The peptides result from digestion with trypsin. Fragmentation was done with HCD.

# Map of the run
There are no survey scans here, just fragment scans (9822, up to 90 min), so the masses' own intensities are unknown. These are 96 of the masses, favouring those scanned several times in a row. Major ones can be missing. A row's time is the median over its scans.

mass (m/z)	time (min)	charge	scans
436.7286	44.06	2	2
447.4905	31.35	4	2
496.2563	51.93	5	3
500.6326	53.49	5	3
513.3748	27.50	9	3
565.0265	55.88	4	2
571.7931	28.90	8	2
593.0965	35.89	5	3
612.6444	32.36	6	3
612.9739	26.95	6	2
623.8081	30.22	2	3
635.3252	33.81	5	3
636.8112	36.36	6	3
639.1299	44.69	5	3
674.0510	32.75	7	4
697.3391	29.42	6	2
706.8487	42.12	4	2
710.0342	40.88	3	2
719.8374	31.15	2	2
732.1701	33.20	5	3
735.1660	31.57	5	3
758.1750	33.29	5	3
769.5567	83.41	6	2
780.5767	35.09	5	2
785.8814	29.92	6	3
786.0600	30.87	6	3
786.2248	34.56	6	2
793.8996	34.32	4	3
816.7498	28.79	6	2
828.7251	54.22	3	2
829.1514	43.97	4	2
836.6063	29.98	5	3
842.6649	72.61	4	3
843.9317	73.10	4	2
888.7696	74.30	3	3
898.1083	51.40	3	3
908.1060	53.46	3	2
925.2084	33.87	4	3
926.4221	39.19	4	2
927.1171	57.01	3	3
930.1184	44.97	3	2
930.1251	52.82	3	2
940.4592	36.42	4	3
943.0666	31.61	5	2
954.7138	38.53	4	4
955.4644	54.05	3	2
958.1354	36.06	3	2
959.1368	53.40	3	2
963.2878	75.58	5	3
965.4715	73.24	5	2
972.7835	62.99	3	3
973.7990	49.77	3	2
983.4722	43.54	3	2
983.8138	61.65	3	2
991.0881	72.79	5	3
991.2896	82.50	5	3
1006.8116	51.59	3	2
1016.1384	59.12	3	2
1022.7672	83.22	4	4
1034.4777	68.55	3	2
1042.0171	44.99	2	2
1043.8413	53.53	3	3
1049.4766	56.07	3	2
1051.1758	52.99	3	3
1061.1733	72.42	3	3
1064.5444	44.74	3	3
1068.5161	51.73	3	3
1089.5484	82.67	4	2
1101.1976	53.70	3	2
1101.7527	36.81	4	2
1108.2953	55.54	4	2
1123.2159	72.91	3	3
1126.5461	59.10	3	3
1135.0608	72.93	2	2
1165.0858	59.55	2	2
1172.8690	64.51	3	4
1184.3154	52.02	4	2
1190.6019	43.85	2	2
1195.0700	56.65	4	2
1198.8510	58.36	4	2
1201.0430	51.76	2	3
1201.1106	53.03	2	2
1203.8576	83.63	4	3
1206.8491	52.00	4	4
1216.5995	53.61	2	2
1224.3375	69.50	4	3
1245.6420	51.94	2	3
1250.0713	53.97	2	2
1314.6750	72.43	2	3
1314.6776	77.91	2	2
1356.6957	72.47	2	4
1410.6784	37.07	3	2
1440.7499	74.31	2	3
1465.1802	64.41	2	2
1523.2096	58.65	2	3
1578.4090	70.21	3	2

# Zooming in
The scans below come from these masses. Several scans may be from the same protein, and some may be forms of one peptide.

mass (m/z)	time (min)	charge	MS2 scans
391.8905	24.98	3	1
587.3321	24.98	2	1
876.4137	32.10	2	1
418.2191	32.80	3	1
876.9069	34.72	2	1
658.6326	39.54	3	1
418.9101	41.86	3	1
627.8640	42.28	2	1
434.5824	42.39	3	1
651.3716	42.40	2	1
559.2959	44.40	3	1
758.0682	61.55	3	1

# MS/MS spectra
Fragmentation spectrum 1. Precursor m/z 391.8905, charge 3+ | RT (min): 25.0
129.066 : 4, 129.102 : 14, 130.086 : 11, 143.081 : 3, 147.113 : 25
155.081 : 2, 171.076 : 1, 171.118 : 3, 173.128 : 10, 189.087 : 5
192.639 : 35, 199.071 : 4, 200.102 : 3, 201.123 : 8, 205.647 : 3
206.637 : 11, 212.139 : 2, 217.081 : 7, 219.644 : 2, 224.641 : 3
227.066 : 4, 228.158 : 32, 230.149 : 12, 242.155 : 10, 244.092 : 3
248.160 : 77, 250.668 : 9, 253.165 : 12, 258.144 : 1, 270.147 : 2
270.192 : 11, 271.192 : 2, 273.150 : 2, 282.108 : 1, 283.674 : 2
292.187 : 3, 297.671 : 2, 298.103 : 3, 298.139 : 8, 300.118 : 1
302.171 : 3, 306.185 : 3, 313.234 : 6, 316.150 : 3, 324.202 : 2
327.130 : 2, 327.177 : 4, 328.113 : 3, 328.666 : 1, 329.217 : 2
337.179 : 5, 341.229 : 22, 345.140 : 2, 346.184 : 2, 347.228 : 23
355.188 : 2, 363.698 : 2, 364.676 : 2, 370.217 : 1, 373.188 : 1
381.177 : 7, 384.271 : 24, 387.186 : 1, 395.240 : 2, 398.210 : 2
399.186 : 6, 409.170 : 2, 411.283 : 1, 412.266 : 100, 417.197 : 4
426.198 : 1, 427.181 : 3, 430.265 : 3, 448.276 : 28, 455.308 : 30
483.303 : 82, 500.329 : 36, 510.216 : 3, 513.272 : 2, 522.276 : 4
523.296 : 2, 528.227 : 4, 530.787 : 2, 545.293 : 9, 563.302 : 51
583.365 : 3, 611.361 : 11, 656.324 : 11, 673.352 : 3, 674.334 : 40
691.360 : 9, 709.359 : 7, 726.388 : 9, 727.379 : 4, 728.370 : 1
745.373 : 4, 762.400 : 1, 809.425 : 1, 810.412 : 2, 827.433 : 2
What each peak is:
129.10  y1-H2O
130.09  y1-NH3
143.08  AA internal
147.11  y1
171.12  b3++
173.13  TV-CO internal
189.09  DT-CO internal
199.07  DT-H2O internal
200.10  AQ internal
201.12  TV internal
206.64  b4++
217.08  DT internal
224.64  y4++
230.15  y2-H2O
242.16  b5++
244.09  QD internal
248.16  y2
253.17  b2-NH3
270.19  b2
273.15  y5-H2O++
297.67  b6-NH3++
298.14  DTV-H2O internal
302.17  TVT internal
306.19  b6++
313.23  a3
316.15  DTV internal
324.20  b3-NH3
327.13  QDT-H2O internal
329.22  y3-H2O
337.18  y6-H2O++
341.23  b3
345.14  QDT internal
346.18  y6++
347.23  y3
355.19  b7-NH3++
363.70  b7++
370.22  RAAA internal
373.19  y7-NH3++
384.27  a4
395.24  b4-NH3
412.27  b4
417.20  DTVT internal
430.27  y4-H2O
448.28  y4
455.31  a5
483.30  b5
522.28  y10-NH3++
530.79  y10++
545.29  y5-H2O
563.30  y5
583.37  a6
611.36  b6
673.35  y6-H2O
674.33  y6-NH3
691.36  y6
709.36  b7-NH3
726.39  b7
745.37  y7-NH3
762.40  y7
809.43  b8-H2O
810.41  b8-NH3
827.43  b8
Putative peptide: LRAAAQDTVTK (secure, 99%)

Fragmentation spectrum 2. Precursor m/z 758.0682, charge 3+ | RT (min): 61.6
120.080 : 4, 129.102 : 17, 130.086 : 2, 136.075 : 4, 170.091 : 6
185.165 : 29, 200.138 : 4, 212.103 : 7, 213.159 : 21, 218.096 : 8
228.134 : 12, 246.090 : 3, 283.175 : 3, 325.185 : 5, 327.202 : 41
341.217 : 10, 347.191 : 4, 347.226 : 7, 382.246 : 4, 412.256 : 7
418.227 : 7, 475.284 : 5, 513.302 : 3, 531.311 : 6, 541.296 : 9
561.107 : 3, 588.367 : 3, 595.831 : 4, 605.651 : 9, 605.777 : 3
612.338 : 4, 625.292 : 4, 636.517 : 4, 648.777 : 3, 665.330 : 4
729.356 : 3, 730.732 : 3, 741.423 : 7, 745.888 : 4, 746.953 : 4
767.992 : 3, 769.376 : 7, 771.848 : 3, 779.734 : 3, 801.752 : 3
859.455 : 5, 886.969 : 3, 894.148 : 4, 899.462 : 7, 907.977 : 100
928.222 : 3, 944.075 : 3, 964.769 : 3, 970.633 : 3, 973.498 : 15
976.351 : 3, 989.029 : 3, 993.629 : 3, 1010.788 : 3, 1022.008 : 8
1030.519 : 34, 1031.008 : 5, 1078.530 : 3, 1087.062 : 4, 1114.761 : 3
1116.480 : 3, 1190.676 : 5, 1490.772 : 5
What each peak is:
120.08  imm F
129.10  y1-H2O
130.09  y1-NH3
185.17  a2
200.14  LN-CO internal
212.10  PN internal
213.16  b2
218.10  NM-CO internal
228.13  LN internal
246.09  NM internal
325.19  PNL internal
327.20  b3
347.23  y3
475.28  y4
588.37  y5
595.83  y10++
625.29  PNLNAD internal
745.89  y13++
769.38  b14++
859.46  y15++
899.46  b16++
907.98  y16++
973.50  y17++
1022.01  y18-NH3++
1030.52  y18++
1078.53  y19-NH3++
1087.06  y19++
1190.68  y10
1490.77  y13
Putative peptide: VLNMPNLNADQRNGFIQSLK (secure, 99%)

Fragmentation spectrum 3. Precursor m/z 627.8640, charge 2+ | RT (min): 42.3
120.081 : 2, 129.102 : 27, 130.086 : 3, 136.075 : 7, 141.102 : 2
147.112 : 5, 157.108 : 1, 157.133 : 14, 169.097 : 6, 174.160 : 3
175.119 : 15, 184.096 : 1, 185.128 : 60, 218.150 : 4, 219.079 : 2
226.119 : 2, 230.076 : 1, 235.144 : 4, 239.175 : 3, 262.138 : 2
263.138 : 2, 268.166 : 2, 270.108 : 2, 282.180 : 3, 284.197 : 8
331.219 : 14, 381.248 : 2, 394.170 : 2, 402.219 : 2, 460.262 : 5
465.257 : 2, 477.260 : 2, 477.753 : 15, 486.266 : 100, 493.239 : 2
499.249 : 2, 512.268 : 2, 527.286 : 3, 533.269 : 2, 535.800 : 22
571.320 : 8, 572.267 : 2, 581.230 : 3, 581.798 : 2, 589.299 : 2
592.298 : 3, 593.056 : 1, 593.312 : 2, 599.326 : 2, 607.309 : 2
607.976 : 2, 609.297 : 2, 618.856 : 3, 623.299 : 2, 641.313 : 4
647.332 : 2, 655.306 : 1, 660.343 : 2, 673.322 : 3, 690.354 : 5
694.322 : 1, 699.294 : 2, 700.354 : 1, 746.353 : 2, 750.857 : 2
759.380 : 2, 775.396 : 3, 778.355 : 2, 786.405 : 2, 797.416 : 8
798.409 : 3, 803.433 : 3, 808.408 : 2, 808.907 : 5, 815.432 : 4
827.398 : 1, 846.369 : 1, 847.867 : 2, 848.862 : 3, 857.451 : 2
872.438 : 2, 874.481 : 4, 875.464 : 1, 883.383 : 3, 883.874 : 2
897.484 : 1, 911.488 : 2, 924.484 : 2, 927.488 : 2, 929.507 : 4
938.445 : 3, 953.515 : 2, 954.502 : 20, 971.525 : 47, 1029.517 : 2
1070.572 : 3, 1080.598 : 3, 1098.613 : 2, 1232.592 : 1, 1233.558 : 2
What each peak is:
141.10  PA-CO internal
157.11  y1-H2O
157.13  a2
169.10  PA internal
175.12  y1
185.13  b2
268.17  AVP internal
282.18  PAL internal
284.20  b3
331.22  y2
381.25  b4
402.22  y6++
460.26  y3
477.26  y8-H2O++
477.75  y8-NH3++
486.27  y8++
512.27  PALTE internal
527.29  y9-NH3++
535.80  y9++
571.32  y10++
589.30  y4
618.86  prec-H2O++
641.31  PALTEE internal
673.32  y5-NH3
690.35  y5
786.41  y6-NH3
803.43  y6
857.45  y7-NH3
874.48  y7
953.52  y8-H2O
954.50  y8-NH3
971.53  y8
1080.60  b10
Putative peptide: IAVPALTEERR (secure, 99%)

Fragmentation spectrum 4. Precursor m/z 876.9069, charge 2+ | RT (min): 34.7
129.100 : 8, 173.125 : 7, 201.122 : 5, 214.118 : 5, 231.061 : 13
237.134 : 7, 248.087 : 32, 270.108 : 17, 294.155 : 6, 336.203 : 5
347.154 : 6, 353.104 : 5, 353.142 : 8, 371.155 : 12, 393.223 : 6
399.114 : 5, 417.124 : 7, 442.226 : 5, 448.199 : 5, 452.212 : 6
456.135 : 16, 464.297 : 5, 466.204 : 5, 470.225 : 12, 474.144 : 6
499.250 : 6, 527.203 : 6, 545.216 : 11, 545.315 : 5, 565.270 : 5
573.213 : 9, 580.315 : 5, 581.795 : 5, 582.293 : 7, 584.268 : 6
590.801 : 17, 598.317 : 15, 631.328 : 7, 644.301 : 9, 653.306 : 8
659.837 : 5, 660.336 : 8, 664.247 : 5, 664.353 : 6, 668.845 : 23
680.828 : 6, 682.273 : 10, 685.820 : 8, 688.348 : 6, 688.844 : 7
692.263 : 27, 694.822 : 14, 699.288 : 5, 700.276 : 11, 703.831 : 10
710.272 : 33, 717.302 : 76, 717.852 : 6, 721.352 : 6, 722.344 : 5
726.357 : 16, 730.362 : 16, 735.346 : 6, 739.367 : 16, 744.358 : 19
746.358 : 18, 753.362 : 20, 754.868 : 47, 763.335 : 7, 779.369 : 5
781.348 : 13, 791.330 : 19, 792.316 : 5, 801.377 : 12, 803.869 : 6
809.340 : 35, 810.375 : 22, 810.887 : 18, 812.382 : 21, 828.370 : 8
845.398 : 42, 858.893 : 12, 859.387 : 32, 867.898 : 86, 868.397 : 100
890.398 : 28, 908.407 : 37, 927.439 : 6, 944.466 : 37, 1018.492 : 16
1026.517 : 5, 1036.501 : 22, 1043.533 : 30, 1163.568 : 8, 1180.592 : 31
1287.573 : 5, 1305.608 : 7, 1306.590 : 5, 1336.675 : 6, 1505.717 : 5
What each peak is:
201.12  TV internal
214.12  VN internal
231.06  y2-NH3
237.13  VH internal
248.09  y2
270.11  PGD internal
294.16  GVH internal
336.20  VHV internal
347.15  y3
371.16  PGDT internal
393.22  GVHV internal
399.11  b4-H2O
417.12  b4
448.20  y4
456.14  b5-H2O
464.30  HVVK internal
470.23  PGDTV internal
474.14  b5
545.22  y5-H2O
573.21  b6
581.80  y11-H2O++
584.27  PGDTVN internal
590.80  y11++
631.33  y12-H2O++
644.30  b13-H2O++
653.31  b13++
659.84  y13-H2O++
660.34  y13-NH3++
668.85  y13++
682.27  a7
692.26  b7-H2O
694.82  b14-H2O++
699.29  y7-H2O
700.28  y7-NH3
703.83  b14++
710.27  b7
717.30  y7
726.36  y14++
744.36  b15-H2O++
746.36  y15-NH3++
753.36  b15++
754.87  y15++
781.35  a8
791.33  b8-H2O
792.32  b8-NH3
801.38  b16-H2O++
803.87  y16-NH3++
809.34  b8
812.38  y16++
828.37  y8-NH3
845.40  y8
867.90  prec-H2O++
868.40  prec-NH3++
890.40  b9-H2O
908.41  b9
927.44  y9-NH3
944.47  y9
1018.49  b10-H2O
1036.50  b10
1043.53  y10
1163.57  y11-NH3
1180.59  y11
1305.61  b13
1336.68  y13
1505.72  b15
Putative peptide: EDGN(deam)GVHVVKPGDTVND (secure, 99%)

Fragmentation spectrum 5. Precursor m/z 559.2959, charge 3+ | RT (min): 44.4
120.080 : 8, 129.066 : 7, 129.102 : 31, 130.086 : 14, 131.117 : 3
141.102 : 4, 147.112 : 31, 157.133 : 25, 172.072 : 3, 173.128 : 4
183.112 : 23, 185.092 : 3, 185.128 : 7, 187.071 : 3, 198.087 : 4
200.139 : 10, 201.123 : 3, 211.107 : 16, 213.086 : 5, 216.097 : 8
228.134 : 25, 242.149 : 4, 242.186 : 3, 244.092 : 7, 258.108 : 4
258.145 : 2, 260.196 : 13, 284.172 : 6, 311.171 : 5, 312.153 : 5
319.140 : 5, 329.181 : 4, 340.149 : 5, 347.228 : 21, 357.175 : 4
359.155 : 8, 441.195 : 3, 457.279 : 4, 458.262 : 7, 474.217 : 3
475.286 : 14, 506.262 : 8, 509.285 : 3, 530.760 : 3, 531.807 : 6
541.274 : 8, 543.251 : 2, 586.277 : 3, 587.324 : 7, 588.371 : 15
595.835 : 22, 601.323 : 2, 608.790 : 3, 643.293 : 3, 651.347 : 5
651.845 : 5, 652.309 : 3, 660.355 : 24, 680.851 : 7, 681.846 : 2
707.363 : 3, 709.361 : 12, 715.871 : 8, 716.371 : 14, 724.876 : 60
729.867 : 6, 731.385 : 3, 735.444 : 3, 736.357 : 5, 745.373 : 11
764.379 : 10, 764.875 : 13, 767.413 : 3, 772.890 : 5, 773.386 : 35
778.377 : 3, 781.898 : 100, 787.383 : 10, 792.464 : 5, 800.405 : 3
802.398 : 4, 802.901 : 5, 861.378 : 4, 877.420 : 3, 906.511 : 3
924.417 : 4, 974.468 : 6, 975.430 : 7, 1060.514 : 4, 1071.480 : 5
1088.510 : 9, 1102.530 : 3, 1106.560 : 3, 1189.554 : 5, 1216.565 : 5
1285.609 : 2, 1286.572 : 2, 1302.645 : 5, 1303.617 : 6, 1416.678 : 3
What each peak is:
120.08  imm F
129.10  y1-H2O
130.09  y1-NH3
147.11  y1
172.07  NG internal
173.13  SL-CO internal
183.11  SL-H2O internal
198.09  QS-H2O internal
200.14  a2
201.12  SL internal
211.11  b2-NH3
216.10  QS internal
228.13  b2
242.15  IQ internal
242.19  y2-H2O
244.09  NE internal
258.11  EQ internal
260.20  y2
319.14  NGF internal
329.18  a3
340.15  b3-NH3
347.23  y3
357.18  b3
457.28  y4-H2O
458.26  y4-NH3
475.29  y4
531.81  y9++
543.25  EEQR internal
587.32  y10-NH3++
588.37  y5
595.84  y10++
651.35  y11-H2O++
651.85  y11-NH3++
660.36  y11++
715.87  y12-H2O++
716.37  y12-H2O++ isotope
724.88  y12++
735.44  y6
772.89  y13-H2O++
773.39  y13-NH3++
781.90  y13++
792.46  y7
924.42  b8-NH3
1060.51  a9
1071.48  b9-NH3
1088.51  b9
1416.68  b12
Putative peptide: LNEEQRNGFIQSLK (secure, 99%)

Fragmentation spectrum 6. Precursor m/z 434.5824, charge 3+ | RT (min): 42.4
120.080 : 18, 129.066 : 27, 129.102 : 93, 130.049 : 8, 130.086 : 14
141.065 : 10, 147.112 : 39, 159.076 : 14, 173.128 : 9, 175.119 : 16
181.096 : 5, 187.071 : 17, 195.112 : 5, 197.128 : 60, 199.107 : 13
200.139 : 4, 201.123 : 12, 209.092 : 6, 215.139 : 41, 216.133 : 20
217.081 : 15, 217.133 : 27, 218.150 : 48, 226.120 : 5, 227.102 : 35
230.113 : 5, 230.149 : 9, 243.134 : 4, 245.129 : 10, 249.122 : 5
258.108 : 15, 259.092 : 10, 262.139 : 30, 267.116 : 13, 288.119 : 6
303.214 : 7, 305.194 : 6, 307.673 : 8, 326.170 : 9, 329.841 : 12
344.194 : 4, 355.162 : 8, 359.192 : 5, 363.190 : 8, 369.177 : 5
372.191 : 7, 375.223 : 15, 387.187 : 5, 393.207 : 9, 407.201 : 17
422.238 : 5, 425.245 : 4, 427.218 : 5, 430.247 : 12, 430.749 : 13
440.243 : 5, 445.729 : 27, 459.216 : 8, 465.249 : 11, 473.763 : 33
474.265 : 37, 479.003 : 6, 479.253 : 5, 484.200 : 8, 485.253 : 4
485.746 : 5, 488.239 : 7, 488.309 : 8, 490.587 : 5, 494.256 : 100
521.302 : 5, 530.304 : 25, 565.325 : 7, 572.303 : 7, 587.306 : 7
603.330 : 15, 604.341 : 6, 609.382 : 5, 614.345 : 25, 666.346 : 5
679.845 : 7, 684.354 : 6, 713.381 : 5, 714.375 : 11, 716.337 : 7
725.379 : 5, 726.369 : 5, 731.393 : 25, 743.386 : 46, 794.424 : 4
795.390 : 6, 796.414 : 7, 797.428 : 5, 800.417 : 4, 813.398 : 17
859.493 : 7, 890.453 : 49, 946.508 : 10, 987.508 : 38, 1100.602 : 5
What each peak is:
129.10  y1-H2O
130.09  y1-NH3
147.11  y1
215.14  a2
243.13  b2
262.14  y2
344.19  SKQ internal
375.22  y3
430.25  y7++
430.75  y7++ isotope
459.22  SKQD internal
465.25  y8-NH3++
473.76  y8++
474.27  y8++ isotope
488.31  y4
521.30  y9-H2O++
530.30  y9++
603.33  y5
713.38  y6-H2O
731.39  y6
796.41  b7-H2O
859.49  y7
Putative peptide: EILSKQDLLDK (favoured, 75%) or ELLSKQDLLDK (outside chance, 25%)
The sequence fits with Ile and with Leu.

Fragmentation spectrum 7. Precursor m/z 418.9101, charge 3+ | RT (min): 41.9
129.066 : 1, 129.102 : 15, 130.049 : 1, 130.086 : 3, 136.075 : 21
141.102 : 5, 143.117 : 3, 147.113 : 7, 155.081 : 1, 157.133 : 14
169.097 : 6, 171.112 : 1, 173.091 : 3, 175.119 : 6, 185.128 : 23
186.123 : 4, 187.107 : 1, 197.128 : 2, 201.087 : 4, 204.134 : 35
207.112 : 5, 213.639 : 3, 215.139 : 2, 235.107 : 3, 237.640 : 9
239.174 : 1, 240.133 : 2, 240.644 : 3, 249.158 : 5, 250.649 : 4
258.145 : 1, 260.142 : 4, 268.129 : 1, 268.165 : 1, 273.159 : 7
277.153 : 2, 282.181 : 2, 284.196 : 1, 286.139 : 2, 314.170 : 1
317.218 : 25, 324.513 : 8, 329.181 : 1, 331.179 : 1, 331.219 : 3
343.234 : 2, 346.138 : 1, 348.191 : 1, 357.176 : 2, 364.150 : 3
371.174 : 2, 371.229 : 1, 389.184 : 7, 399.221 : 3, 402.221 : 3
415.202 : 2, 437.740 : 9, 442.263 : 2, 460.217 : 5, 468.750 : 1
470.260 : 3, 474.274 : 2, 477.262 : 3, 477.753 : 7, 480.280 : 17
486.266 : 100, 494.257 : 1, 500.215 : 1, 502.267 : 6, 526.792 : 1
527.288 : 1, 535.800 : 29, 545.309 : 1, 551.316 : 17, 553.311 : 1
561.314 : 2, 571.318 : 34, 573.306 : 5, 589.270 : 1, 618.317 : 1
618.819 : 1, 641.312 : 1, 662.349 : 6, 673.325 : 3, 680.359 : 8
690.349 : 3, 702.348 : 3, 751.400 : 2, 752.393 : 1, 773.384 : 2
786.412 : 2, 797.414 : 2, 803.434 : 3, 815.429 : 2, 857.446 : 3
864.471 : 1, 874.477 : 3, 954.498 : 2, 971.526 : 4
The same neutral mass as scan 3, in a different charge state and at about the same time. Shared peaks include scan 3's y5, y6, y6++, y7, y8, y8++, y9++ and y10++.
What each peak is:
141.10  PA-CO internal
143.12  AV-CO internal
157.13  a2
169.10  PA internal
171.11  AV internal
175.12  y1
185.13  b2
197.13  VP internal
215.14  LT internal
268.17  AVP internal
282.18  PAL internal
284.20  b3
324.51  y8+++
331.22  y2
402.22  y6++
437.74  y7++
477.26  y8-H2O++
477.75  y8-NH3++
486.27  y8++
526.79  y9-H2O++
527.29  y9-NH3++
535.80  y9++
571.32  y10++
641.31  PALTEE internal
673.33  y5-NH3
690.35  y5
786.41  y6-NH3
803.43  y6
857.45  y7-NH3
874.48  y7
954.50  y8-NH3
971.53  y8
Putative peptide: IAVPALTEERR (secure, 99%)

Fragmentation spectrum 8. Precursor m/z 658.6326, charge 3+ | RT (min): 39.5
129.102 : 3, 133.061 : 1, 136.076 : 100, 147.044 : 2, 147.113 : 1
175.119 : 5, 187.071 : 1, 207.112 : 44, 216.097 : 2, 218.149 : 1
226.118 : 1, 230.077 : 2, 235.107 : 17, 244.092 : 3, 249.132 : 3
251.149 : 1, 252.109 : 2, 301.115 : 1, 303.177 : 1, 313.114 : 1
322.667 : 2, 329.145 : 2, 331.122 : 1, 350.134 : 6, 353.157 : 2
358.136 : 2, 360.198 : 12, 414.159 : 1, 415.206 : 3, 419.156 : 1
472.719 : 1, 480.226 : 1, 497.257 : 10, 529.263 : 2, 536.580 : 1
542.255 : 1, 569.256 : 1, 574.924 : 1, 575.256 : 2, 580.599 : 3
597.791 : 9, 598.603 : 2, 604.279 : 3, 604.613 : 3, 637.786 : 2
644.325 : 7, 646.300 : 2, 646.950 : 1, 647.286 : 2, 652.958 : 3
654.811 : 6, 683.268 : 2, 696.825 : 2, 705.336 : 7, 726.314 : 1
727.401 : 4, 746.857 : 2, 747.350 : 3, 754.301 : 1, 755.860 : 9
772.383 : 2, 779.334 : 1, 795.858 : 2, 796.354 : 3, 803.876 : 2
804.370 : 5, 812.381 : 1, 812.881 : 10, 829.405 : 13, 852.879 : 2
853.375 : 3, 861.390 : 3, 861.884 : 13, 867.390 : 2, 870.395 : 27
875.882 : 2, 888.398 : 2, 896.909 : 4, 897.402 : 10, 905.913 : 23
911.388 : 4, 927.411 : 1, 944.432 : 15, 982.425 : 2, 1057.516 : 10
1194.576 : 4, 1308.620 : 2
What each peak is:
136.08  imm Y
175.12  y1
187.07  AD internal
207.11  a2
216.10  NT internal
230.08  DN internal
235.11  b2
249.13  y4++
251.15  HL internal
252.11  NH internal
301.12  ADN internal
303.18  y2
313.11  DNT-H2O internal
322.67  y5++
331.12  DNT internal
350.13  b3
353.16  TNH internal
360.20  y3
415.21  y7++
472.72  y8++
480.23  y4-NH3
497.26  y4
529.26  y9++
542.26  y14+++
580.60  y15+++
597.79  y10++
604.28  y16+++
604.61  y16+++ isotope
644.33  y5
646.30  y11-NH3++
652.96  prec-NH3+++
654.81  y11++
696.83  y12-NH3++
705.34  y12++
746.86  y13-H2O++
747.35  y13-NH3++
755.86  y13++
772.38  y6
803.88  y14-H2O++
804.37  y14-NH3++
812.38  y7-NH3
812.88  y14++
829.41  y7
861.39  y15-H2O++
861.88  y15-NH3++
870.40  y15++
896.91  y16-H2O++
897.40  y16-NH3++
905.91  y16++
927.41  y8-NH3
944.43  y8
1057.52  y9
1194.58  y10
1308.62  y11
Putative peptide: YADNTTNHLDGQFHGQR (secure, 99%)

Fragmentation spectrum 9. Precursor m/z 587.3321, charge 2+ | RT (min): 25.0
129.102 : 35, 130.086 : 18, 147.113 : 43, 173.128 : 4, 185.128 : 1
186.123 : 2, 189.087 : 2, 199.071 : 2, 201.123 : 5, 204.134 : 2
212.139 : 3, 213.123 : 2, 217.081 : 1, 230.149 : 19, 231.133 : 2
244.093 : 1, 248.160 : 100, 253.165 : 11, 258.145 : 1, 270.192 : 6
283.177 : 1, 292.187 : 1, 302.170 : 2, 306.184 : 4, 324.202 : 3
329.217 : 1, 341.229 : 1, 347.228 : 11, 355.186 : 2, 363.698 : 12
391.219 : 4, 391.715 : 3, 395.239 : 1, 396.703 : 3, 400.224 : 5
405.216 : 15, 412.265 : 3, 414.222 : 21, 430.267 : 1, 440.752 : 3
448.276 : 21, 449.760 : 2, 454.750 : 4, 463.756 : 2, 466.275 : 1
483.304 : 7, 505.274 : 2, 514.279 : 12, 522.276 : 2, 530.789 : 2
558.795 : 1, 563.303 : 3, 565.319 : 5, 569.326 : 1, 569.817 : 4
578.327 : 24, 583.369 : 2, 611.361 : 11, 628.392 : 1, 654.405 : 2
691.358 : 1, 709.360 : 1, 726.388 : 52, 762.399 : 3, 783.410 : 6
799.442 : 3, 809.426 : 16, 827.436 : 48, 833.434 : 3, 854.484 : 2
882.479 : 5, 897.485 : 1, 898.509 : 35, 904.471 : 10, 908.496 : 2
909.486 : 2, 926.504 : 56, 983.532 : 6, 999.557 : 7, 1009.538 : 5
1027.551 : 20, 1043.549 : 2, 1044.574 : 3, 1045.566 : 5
The same neutral mass as scan 1, in a different charge state and at about the same time. Shared peaks include that scan's y1, y2, y3, y4, y5, y6, y7 and y10++.
What each peak is:
129.10  y1-H2O
130.09  y1-NH3
147.11  y1
173.13  TV-CO internal
189.09  DT-CO internal
199.07  DT-H2O internal
201.12  TV internal
217.08  DT internal
230.15  y2-H2O
231.13  y2-NH3
244.09  QD internal
248.16  y2
253.17  b2-NH3
270.19  b2
302.17  TVT internal
306.18  b6++
324.20  b3-NH3
329.22  y3-H2O
341.23  b3
347.23  y3
355.19  b7-NH3++
363.70  b7++
395.24  b4-NH3
405.22  b8-H2O++
412.27  b4
414.22  b8++
430.27  y4-H2O
448.28  y4
454.75  b9-H2O++
463.76  b9++
466.28  b5-NH3
483.30  b5
505.27  b10-H2O++
514.28  b10++
522.28  y10-NH3++
530.79  y10++
563.30  y5
578.33  prec-H2O++
583.37  a6
611.36  b6
691.36  y6
709.36  b7-NH3
726.39  b7
762.40  y7
799.44  a8
809.43  b8-H2O
827.44  b8
833.43  y8
898.51  a9
904.47  y9
908.50  b9-H2O
926.50  b9
999.56  a10
1009.54  b10-H2O
1027.55  b10
1043.55  y10-NH3
Putative peptide: LRAAAQDTVTK (secure, 99%)

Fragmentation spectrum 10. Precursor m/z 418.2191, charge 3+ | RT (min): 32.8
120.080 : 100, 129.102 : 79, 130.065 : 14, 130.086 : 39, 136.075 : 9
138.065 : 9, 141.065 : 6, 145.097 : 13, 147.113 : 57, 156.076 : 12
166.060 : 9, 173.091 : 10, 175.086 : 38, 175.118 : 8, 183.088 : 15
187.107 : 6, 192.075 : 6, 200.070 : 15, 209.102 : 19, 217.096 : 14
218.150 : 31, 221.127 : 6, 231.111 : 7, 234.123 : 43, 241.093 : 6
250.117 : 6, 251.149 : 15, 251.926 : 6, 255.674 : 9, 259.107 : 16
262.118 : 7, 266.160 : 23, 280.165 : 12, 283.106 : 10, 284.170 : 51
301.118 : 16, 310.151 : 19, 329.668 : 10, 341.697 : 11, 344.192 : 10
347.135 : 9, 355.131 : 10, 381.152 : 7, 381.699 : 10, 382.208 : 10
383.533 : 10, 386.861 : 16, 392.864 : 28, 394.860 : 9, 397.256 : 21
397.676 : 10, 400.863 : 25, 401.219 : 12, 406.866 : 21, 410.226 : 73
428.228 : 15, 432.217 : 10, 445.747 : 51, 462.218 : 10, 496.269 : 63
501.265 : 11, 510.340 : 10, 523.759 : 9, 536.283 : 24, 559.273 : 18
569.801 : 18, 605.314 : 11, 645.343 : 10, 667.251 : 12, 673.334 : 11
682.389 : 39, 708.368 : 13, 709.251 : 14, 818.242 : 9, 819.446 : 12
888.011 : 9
What each peak is:
120.08  imm F
129.10  y1-H2O
130.09  y1-NH3
145.10  TA-CO internal
147.11  y1
173.09  TA internal
209.10  AH internal
234.12  a2
251.15  IH internal
255.67  y4++
262.12  b2
266.16  y2-H2O
284.17  y2
310.15  TAH internal
341.70  y6++
381.15  AHGD internal
397.26  y3
401.22  y7-H2O++
410.23  y7++
445.75  y8++
496.27  y9++
510.34  y4
569.80  y10++
682.39  y6
819.45  y7
Putative peptide: NFTAHGDIIHK (secure, 99%)

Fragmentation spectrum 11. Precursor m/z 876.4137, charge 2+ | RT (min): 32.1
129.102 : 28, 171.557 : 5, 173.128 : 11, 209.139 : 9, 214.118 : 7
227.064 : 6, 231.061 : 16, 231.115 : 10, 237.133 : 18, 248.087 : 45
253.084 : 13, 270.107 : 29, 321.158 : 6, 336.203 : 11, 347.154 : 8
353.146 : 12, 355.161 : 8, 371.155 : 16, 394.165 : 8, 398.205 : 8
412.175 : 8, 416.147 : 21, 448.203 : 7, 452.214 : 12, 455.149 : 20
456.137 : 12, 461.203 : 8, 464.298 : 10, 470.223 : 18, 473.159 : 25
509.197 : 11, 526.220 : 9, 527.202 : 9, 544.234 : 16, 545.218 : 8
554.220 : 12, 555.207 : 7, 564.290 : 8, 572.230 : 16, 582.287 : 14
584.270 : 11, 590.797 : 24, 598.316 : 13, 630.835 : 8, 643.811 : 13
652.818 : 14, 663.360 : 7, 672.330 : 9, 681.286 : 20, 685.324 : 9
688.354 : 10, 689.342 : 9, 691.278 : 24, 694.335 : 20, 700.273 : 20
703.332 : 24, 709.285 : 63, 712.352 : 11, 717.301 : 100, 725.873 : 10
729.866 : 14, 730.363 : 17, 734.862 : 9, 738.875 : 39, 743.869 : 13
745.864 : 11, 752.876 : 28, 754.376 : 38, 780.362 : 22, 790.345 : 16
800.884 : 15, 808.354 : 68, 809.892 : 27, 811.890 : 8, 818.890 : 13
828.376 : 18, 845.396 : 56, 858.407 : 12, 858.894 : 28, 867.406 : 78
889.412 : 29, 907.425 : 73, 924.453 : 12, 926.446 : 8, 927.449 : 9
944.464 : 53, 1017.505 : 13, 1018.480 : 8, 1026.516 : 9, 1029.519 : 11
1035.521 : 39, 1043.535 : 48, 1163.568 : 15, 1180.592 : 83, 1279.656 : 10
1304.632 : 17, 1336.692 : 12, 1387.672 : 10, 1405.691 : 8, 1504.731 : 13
Relative to scan 4, this peptide measures about 0.99 Da lighter. Recurring here: that scan's y4, y7, y8, y9, y10, y11, y11++ and y13. Shifted by that mass: scan 4's b4 to 416.15, b5 to 473.16, b6 to 572.23, b7 to 709.29, b8 to 808.35.
What each peak is:
209.14  VH-CO internal
214.12  VN internal
227.06  b2-H2O
231.06  y2-NH3
237.13  VH internal
248.09  y2
270.11  PGD internal
336.20  VHV internal
347.15  y3
371.16  PGDT internal
398.21  KPGD internal
416.15  b4
448.20  y4
455.15  b5-H2O
456.14  b5-NH3
464.30  HVVK internal
470.22  PGDTV internal
473.16  b5
544.23  a6
545.22  y5-H2O
554.22  b6-H2O
555.21  b6-NH3
572.23  b6
582.29  y11-NH3++
584.27  PGDTVN internal
590.80  y11++
643.81  b13-H2O++
652.82  b13++
691.28  b7-H2O
694.34  b14-H2O++
700.27  y7-NH3
703.33  b14++
709.29  b7
717.30  y7
725.87  y14++
743.87  b15-H2O++
745.86  y15-NH3++
752.88  b15++
754.38  y15++
780.36  a8
790.35  b8-H2O
800.88  b16-H2O++
808.35  b8
809.89  b16++
811.89  y16++
828.38  y8-NH3
845.40  y8
867.41  prec-H2O++
889.41  b9-H2O
907.43  b9
926.45  y9-H2O
927.45  y9-NH3
944.46  y9
1017.51  b10-H2O
1018.48  b10-NH3
1026.52  y10-NH3
1035.52  b10
1043.54  y10
1163.57  y11-NH3
1180.59  y11
1279.66  y12
1304.63  b13
1336.69  y13
1387.67  b14-H2O
1504.73  b15
Putative peptide: EDGNGVHVVKPGDTVND (secure, 99%)

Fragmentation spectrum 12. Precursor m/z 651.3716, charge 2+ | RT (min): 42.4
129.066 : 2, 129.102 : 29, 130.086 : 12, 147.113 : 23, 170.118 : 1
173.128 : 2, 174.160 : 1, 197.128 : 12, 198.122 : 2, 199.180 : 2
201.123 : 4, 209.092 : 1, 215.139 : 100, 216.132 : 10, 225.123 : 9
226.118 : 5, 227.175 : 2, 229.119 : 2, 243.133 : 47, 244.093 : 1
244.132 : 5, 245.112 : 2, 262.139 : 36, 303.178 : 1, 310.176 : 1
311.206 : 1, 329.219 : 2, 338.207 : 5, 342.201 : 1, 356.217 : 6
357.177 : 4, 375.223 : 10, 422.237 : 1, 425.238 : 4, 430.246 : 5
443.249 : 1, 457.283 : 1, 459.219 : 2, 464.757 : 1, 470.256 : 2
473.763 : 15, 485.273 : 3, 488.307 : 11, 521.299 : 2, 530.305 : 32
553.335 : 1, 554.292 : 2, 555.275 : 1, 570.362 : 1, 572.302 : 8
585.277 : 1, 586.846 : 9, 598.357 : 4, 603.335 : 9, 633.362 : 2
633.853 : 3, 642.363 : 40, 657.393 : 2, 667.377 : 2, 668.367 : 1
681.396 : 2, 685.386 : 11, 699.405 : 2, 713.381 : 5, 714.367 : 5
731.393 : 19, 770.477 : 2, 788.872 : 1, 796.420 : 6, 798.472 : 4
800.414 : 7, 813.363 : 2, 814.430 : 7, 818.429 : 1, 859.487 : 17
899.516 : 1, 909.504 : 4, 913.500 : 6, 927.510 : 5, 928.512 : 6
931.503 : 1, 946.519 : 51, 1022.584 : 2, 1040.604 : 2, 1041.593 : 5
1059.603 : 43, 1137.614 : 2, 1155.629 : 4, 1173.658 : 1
What each peak is:
129.10  y1-H2O
130.09  y1-NH3
147.11  y1
173.13  LS-CO internal
198.12  SK-H2O internal
199.18  IL-CO internal
201.12  LS internal
215.14  a2
216.13  SK internal
225.12  b2-H2O
227.18  IL internal
229.12  DL internal
243.13  b2
244.09  QD internal
244.13  y2-H2O
245.11  y2-NH3
262.14  y2
311.21  LSK-H2O internal
329.22  LSK internal
338.21  b3-H2O
342.20  DLL internal
356.22  b3
357.18  QDL internal
375.22  y3
425.24  b4-H2O
430.25  y7++
443.25  b4
459.22  SKQD internal
464.76  y8-H2O++
473.76  y8++
485.27  KQDL internal
488.31  y4
521.30  y9-H2O++
530.31  y9++
553.34  b5-H2O
586.85  y10++
603.34  y5
642.36  prec-H2O++
681.40  b6-H2O
699.41  b6
713.38  y6-H2O
714.37  y6-NH3
731.39  y6
796.42  b7-H2O
814.43  b7
859.49  y7
899.52  a8
909.50  b8-H2O
927.51  b8
928.51  y8-H2O
946.52  y8
1022.58  b9-H2O
1040.60  b9
1041.59  y9-H2O
1059.60  y9
1137.61  b10-H2O
1155.63  b10
Putative peptide: EILSKQDLLDK (favoured, 75%) or ELLSKQDLLDK (outside chance, 25%)
The sequence fits with Ile and with Leu.

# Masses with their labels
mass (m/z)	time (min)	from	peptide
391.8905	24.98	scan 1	LRAAAQDTVTK
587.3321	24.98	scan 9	LRAAAQDTVTK
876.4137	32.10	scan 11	EDGNGVHVVKPGDTVND
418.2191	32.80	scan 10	NFTAHGDIIHK
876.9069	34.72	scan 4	EDGN(deam)GVHVVKPGDTVND
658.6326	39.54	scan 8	YADNTTNHLDGQFHGQR
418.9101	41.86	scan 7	IAVPALTEERR
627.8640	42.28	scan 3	IAVPALTEERR
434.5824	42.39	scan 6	EILSKQDLLDK (I or L uncertain)
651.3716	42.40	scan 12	EILSKQDLLDK (I or L uncertain)
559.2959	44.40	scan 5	LNEEQRNGFIQSLK
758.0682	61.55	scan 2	VLNMPNLNADQRNGFIQSLK